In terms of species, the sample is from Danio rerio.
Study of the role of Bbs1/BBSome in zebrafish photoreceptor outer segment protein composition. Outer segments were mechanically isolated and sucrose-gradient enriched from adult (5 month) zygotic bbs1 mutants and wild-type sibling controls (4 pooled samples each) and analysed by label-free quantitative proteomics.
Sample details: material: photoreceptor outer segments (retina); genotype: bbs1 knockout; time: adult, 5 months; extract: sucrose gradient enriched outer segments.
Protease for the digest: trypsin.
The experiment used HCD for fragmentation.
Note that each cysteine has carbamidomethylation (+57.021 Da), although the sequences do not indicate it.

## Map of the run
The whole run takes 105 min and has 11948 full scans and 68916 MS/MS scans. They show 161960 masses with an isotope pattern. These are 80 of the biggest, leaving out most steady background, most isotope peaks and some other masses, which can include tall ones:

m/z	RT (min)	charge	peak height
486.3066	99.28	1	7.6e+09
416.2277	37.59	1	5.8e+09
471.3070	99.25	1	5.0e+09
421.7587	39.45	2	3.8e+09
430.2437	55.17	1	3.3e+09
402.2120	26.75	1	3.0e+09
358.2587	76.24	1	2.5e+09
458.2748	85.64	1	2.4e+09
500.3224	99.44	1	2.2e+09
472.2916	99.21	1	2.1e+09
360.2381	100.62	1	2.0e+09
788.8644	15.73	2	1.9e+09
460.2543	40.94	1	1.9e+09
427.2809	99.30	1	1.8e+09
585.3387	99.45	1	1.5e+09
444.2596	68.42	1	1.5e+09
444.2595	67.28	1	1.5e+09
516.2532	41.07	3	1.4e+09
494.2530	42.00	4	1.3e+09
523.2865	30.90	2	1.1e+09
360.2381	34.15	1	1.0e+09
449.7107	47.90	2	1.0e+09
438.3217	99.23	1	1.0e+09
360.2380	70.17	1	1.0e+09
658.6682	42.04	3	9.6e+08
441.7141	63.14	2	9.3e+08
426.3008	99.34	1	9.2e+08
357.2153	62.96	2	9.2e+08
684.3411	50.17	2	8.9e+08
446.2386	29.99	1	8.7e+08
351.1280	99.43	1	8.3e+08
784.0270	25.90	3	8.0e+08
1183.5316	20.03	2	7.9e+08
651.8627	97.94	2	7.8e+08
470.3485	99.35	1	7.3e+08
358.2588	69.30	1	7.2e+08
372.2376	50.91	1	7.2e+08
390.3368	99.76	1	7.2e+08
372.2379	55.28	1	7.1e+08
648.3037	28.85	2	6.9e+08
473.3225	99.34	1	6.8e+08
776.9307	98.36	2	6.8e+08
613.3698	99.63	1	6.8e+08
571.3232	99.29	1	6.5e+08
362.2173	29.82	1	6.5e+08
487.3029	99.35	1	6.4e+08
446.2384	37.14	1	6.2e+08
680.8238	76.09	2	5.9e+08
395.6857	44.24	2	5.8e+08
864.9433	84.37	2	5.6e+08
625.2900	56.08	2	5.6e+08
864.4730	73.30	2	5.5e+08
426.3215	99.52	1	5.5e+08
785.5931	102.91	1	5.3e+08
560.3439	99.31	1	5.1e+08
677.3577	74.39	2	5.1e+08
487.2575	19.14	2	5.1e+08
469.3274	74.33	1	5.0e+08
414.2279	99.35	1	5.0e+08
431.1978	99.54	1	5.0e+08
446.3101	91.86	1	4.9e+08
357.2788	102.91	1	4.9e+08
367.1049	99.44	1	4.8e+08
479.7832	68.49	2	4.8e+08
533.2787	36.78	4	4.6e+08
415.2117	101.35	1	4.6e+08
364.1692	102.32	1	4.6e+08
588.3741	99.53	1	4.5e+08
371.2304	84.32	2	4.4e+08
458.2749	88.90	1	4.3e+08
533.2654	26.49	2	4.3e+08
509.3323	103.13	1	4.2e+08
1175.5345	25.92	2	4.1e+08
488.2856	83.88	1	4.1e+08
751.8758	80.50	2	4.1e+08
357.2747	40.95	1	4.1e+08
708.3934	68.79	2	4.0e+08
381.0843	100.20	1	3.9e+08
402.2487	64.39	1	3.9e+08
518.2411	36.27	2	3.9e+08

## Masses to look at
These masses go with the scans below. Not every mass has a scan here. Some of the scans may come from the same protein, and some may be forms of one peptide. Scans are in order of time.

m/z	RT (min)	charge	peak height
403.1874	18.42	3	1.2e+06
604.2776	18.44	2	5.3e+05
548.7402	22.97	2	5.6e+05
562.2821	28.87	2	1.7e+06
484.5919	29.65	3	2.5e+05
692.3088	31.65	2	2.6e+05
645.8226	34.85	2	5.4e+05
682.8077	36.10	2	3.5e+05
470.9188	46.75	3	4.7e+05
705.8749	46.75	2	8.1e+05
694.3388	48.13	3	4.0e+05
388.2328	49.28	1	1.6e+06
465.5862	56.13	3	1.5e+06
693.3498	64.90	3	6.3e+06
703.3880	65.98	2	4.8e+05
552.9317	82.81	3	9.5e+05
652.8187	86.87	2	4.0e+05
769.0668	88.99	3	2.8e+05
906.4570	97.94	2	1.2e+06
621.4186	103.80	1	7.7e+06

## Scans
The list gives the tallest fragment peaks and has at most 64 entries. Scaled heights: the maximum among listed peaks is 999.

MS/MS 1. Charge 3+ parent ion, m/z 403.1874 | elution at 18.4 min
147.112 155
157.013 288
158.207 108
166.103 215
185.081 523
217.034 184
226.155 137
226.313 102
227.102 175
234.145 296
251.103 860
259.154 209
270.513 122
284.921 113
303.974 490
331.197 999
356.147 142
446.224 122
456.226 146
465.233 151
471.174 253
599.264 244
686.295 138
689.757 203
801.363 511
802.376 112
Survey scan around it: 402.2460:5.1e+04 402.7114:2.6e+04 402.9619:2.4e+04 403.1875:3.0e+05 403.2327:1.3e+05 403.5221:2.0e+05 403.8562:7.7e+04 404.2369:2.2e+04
Proposed peptide: DYKPEEDPSK [99%]
Peak labels: 331.197 y3+; 251.103 a2+; 801.363 y7+; 234.145 y2+; 471.174 PEED internal; 166.103 y3++; 227.102 PE internal; 147.112 y1+; 465.233 y8++; 456.226 y8-H2O++; 356.147 PEE internal; 686.295 y6-H2O+; 226.155 KP internal; 446.224 y4+

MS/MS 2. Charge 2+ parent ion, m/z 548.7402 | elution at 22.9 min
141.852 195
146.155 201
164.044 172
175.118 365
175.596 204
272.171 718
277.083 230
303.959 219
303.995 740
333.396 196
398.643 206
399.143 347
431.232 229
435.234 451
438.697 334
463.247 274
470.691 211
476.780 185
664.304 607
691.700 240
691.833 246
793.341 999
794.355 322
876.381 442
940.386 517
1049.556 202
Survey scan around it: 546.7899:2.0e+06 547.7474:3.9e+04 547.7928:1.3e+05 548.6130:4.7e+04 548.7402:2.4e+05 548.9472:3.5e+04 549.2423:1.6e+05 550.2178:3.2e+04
Proposed peptide: GVM[+15.9949]ENDYPR [99%]
Peak labels: 793.341 y6+; 272.171 y2+; 664.304 y5+; 940.386 y7+; 435.234 y3+; 876.381 y7-CH4SO+; 175.118 y1+; 438.697 y7-CH4SO++; 277.083 M[+15.9949]E internal; 470.691 y7++

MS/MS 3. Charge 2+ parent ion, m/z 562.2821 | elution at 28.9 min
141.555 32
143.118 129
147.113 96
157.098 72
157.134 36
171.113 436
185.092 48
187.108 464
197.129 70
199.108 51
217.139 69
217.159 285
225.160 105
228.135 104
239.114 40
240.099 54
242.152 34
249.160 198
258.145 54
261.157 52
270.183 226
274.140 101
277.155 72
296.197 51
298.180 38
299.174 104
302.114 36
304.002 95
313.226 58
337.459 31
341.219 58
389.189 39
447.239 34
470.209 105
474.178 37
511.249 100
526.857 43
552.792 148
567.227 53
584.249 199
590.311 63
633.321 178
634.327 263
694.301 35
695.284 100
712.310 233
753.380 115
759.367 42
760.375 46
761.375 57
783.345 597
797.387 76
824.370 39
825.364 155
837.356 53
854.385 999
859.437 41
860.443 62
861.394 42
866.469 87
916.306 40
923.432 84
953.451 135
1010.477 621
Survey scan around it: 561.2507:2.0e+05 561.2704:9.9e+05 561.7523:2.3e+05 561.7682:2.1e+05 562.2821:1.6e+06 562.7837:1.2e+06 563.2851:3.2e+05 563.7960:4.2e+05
Proposed peptide: IGVAAQNCYK [99%]
Peak labels: 854.385 y7+; 1010.477 y9+; 783.345 y6+; 171.113 b2+; 712.310 y5+; 270.183 b3+; 584.249 y4+; 953.451 y8+; 143.118 a2+; 470.209 y3+; 228.135 GVA internal; 299.174 GVAA internal; 695.284 y5-NH3+; 147.113 y1+; 157.098 GV internal; 341.219 b4+; 313.226 a4+; 837.356 y7-NH3+; 567.227 y4-NH3+; 474.178 AQNC internal; 242.152 VAA internal

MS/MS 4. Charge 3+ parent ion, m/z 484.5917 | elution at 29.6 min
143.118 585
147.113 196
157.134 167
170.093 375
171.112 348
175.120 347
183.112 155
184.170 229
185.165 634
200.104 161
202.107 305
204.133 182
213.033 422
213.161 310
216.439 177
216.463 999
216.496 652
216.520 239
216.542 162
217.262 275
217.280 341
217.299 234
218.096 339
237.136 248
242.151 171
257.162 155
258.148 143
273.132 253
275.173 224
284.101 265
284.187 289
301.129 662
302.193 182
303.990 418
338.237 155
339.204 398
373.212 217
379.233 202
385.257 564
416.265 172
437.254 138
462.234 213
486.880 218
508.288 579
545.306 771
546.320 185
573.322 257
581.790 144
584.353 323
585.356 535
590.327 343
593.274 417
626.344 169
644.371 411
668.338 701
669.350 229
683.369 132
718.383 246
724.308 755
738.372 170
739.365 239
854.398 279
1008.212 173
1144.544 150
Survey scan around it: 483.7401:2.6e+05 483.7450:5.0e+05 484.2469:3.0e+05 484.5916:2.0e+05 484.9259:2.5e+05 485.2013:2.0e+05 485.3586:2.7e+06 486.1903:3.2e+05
Proposed peptide: HVSIAPEQTNTVR [85%]
Peak labels: 508.288 b5+; 175.120 y1+; 590.327 y5+; 237.136 b2+; 718.383 y6+; 257.162 y2-NH3+; 437.254 b4+

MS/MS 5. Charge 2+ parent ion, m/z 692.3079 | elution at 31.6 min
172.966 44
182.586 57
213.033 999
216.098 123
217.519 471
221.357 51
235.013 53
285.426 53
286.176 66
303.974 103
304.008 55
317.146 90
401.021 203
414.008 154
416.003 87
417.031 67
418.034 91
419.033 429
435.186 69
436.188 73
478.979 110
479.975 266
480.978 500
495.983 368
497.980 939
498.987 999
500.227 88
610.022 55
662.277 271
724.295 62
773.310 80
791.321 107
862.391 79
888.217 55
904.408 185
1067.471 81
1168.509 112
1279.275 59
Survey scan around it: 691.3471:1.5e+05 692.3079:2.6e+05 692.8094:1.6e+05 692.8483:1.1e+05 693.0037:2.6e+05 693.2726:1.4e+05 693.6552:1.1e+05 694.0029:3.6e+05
Proposed peptide: TNTYIEPECEK [90%]
Peak labels: 662.277 y5+; 904.408 y7+; 216.098 b2+; 1168.509 y9+; 791.321 y6+; 317.146 b3+; 1067.471 y8+; 773.310 y6-H2O+; 436.188 y3+

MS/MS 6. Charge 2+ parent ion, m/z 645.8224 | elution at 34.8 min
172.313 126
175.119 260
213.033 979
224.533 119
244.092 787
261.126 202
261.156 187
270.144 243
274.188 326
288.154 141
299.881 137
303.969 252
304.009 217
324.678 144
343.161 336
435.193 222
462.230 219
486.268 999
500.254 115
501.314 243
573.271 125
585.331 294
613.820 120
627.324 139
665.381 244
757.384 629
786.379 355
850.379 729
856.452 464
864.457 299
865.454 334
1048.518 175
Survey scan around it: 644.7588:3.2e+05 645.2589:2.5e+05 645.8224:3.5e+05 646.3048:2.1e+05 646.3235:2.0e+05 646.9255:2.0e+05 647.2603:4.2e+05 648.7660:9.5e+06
Proposed peptide: SSLM[+15.9949]VGDVPQNK [99%]
Peak labels: 486.268 y4+; 757.384 y7+; 856.452 y8+; 585.331 y5+; 270.144 b3-H2O+; 435.193 b4+; 261.156 y2+; 288.154 b3+; 573.271 b6-H2O+; 613.820 prec-CH4SO++

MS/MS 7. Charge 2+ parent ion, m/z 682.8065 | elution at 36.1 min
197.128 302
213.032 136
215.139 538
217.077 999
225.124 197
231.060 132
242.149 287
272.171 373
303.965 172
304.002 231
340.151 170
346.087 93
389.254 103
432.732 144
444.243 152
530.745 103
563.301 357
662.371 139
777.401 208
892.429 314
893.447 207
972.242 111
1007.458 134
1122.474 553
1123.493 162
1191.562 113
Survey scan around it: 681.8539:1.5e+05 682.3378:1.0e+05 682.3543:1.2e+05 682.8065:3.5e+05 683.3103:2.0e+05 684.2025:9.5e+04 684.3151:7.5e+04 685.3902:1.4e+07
Proposed peptide: EIDDDDVTESVK [99%]
Peak labels: 1122.474 y10+; 215.139 a2+; 563.301 y5+; 892.429 y8+; 777.401 y7+; 225.124 b2-H2O+; 340.151 b3-H2O+; 444.243 y4-H2O+; 662.371 y6+; 1007.458 y9+; 231.060 DD internal; 346.087 DDD internal

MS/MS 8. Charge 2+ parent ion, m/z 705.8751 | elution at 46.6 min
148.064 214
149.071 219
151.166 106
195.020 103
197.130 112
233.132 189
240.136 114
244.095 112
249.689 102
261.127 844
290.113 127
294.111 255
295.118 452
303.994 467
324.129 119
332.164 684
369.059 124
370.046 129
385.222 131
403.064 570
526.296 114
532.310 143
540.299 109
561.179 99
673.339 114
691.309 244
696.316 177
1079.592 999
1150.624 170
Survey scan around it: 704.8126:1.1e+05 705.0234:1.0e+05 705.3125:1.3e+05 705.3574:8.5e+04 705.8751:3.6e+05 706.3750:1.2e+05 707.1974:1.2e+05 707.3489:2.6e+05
Proposed peptide: M[+15.9949]LAPASALNIHEK [90%]
Peak labels: 1079.592 y10+; 261.127 b2+; 332.164 b3+; 233.132 a2+; 1150.624 y11+; 240.136 APA internal; 526.296 y4+; 197.130 b2-CH4SO+; 540.299 y10++

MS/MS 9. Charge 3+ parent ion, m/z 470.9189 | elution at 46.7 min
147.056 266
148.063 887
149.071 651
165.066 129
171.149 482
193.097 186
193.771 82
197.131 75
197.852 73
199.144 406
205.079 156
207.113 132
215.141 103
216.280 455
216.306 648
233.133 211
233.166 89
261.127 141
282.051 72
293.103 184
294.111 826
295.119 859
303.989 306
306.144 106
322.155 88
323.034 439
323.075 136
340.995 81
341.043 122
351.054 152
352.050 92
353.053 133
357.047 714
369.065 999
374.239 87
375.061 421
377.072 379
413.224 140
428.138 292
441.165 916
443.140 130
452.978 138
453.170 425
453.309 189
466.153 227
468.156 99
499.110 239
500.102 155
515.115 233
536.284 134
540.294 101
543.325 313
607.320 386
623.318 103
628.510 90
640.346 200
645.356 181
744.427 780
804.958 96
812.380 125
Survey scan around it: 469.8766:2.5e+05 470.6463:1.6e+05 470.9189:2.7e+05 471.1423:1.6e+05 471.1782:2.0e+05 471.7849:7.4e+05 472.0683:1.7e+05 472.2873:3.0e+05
Proposed peptide: M[+15.9949]LAPASALNIHEK [90%]
Peak labels: 233.133 a2+; 640.346 y5+; 261.127 b2+; 207.113 y3++; 623.318 y5-NH3+; 540.294 y10++

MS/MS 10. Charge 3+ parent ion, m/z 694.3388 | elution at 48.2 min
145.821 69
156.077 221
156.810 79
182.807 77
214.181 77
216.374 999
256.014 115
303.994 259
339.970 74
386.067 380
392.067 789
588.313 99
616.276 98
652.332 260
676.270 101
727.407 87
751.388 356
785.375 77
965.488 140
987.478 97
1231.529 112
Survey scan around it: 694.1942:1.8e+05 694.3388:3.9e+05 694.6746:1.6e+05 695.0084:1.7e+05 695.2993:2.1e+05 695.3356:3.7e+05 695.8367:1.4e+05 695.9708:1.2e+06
Proposed peptide: LEEREAGTTEDVVFEQTK [90%]
Peak labels: 751.388 y6+; 652.332 y5+; 965.488 y8+; 1231.529 b11+; 616.276 b11++; 987.478 b9+; 785.375 b7+

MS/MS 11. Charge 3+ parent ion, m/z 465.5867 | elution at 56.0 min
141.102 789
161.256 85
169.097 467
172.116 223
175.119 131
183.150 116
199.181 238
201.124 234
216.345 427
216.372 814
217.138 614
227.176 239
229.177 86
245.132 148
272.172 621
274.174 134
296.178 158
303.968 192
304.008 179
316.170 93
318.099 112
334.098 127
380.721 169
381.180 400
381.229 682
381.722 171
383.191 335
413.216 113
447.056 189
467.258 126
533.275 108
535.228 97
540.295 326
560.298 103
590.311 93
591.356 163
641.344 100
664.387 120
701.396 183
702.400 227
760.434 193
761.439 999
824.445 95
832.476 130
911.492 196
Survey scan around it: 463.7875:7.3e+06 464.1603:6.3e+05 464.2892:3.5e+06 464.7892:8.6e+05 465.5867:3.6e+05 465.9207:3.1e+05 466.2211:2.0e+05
Compared with scan 8, the neutral mass is about 16.00 Da lighter. Recurring here: that scan's y10++. Moved by the same mass: scan 8's b2+ to 245.132, b3+ to 316.170.
Proposed peptide: MLAPASALNIHEK [90%]
Peak labels: 217.138 a2+; 540.295 y10++; 911.492 y8+; 245.132 b2+; 413.216 b4+; 560.298 b11++; 316.170 b3+

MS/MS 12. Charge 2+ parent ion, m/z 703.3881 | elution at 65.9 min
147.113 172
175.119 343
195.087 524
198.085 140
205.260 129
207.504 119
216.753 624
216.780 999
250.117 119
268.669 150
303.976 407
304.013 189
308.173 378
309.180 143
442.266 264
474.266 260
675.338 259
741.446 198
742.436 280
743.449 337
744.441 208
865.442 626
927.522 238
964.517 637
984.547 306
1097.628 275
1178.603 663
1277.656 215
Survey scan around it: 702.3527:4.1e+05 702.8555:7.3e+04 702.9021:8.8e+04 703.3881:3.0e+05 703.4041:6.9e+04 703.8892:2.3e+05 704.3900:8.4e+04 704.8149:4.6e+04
Proposed peptide: KVDVVYIDIADR [99%]
Peak labels: 1178.603 y10+; 964.517 y8+; 865.442 y7+; 175.119 y1+; 442.266 b4+; 474.266 y4+; 1277.656 y11+

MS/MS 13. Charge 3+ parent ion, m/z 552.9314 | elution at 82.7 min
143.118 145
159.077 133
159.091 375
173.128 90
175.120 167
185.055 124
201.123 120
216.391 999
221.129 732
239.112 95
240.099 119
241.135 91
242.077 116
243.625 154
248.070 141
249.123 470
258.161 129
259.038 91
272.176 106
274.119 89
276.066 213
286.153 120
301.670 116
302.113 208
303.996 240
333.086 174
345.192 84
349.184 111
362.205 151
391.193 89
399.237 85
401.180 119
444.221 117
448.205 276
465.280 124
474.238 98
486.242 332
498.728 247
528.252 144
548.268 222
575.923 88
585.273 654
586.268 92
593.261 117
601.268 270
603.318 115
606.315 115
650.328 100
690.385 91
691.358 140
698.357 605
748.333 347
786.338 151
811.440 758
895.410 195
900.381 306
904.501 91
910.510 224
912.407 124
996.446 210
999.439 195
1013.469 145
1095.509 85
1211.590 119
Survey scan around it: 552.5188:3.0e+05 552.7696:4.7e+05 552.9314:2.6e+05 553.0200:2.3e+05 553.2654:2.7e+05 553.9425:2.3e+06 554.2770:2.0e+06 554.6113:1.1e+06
Proposed peptide: DCGIDWVILGHSER [99%]
Peak labels: 811.440 y7+; 585.273 y5+; 698.357 y6+; 159.091 immonium W; 910.510 y8+; 276.066 b2+; 333.086 b3+; 175.120 y1+; 528.252 y4+; 248.070 a2+; 691.358 y12++; 286.153 y2-H2O+; 401.180 DWV internal; 606.315 y10++; 391.193 y3+; 399.237 WVI internal

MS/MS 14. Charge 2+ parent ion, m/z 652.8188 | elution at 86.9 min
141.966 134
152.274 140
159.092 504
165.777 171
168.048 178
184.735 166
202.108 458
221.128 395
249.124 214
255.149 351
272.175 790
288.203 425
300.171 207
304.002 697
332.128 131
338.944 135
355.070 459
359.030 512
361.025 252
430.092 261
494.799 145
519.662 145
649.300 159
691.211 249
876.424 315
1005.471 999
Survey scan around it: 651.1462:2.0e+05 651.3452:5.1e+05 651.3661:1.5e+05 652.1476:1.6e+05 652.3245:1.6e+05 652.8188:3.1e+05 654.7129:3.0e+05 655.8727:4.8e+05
Proposed peptide: WIELNMDDIR [90%]
Peak labels: 1005.471 y8+; 272.175 a2+; 159.092 immonium W; 288.203 y2+; 876.424 y7+; 300.171 b2+; 649.300 y5+

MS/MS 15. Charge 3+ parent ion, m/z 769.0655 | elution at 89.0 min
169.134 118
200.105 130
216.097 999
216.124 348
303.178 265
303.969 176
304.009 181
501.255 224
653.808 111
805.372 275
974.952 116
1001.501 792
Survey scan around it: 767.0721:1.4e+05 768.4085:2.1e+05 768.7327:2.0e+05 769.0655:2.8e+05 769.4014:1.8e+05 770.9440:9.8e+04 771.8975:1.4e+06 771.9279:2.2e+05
Proposed peptide: AQGLYETINLSIPVGTQTDQR selected as M+1 [60%]
Peak labels: 1001.501 y9+; 805.372 y7+; 303.178 y2+; 501.255 y9++; 200.105 b2+

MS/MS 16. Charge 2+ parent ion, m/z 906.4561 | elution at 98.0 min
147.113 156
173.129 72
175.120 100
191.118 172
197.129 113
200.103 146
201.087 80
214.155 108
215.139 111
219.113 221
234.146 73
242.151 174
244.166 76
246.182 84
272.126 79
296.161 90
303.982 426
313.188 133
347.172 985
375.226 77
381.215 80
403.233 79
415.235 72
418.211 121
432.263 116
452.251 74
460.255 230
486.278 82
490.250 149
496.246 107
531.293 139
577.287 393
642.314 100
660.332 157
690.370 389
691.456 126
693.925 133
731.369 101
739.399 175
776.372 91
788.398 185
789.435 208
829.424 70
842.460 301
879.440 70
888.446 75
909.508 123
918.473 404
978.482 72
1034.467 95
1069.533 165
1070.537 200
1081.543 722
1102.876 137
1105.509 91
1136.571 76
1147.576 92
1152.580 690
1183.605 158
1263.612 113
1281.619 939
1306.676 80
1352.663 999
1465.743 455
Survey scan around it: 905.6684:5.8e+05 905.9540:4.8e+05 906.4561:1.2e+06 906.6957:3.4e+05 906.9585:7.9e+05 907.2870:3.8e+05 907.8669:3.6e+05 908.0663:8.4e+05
Proposed peptide: FAQLAEAYEVLSDEVK [99%]
Peak labels: 1352.663 y12+; 347.172 b3+; 1281.619 y11+; 1081.543 y9+; 1152.580 y10+; 1465.743 y13+; 918.473 y8+; 577.287 y5+; 690.370 y6+; 460.255 b4+; 219.113 b2+; 789.435 y7+; 788.398 y14-H2O++; 242.151 QL internal; 191.118 a2+; 660.332 b6+; 147.113 y1+; 490.250 y4+; 200.103 AQ internal; 531.293 b5+; 313.188 AQL internal; 432.263 a4+; 1263.612 y11-H2O+; 214.155 QL-CO internal; 731.369 b7+; 1105.509 b10-NH3+; 246.182 y2+; 201.087 AE internal; 272.126 AEA internal; 375.226 y3+

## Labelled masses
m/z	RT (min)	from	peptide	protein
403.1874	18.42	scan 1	DYKPEEDPSK	pitpnab
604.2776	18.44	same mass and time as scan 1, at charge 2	DYKPEEDPSK	pitpnab
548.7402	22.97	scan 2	GVM[+15.9949]ENDYPR	slc6a15
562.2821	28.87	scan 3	IGVAAQNCYK	tpi1a
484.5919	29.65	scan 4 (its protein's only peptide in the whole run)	HVSIAPEQTNTVR	gpr158a (rests on one peptide)
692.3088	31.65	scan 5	TNTYIEPECEK	slc6a15
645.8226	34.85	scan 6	SSLM[+15.9949]VGDVPQNK	slc6a15
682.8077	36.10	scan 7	EIDDDDVTESVK	slc6a15
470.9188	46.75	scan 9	M[+15.9949]LAPASALNIHEK	pitpnab
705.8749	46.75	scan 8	M[+15.9949]LAPASALNIHEK	pitpnab
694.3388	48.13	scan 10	LEEREAGTTEDVVFEQTK	tpi1a
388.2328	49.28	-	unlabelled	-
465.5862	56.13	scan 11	MLAPASALNIHEK	pitpnab
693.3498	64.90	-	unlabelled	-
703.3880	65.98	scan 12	KVDVVYIDIADR	pitpnab
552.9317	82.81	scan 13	DCGIDWVILGHSER	tpi1a
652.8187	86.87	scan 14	WIELNMDDIR	pitpnab
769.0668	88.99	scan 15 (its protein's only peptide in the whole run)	AQGLYETINLSIPVGTQTDQR selected as M+1 (uncertain)	dnaja3a, if the peptide is right (rests on one peptide)
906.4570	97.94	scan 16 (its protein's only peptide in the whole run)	FAQLAEAYEVLSDEVK	dnaja3a (rests on one peptide)
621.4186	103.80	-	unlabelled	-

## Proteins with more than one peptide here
- Scans 1, 8, 9, 11, 12 and 14: 4 peptides of Phosphatidylinositol transfer protein alpha isoform (pitpnab, A0A8M1RHH5). These scans cover residues 73-85, 134-145, 152-161 and 234-243 of its 270 residues.
- Scans 2, 5, 6 and 7: 4 peptides of Sodium-dependent neutral amino acid transporter B(0)AT2 isoform X1 (slc6a15, A0AC58HTS4). These scans cover residues 11-22, 38-49, 196-206 and 418-426 of its 741 residues.
- Scans 3, 10 and 13: 3 peptides of Triosephosphate isomerase A (tpi1a, Q1MTI4). These scans cover residues 59-68, 85-98 and 131-148 of its 248 residues.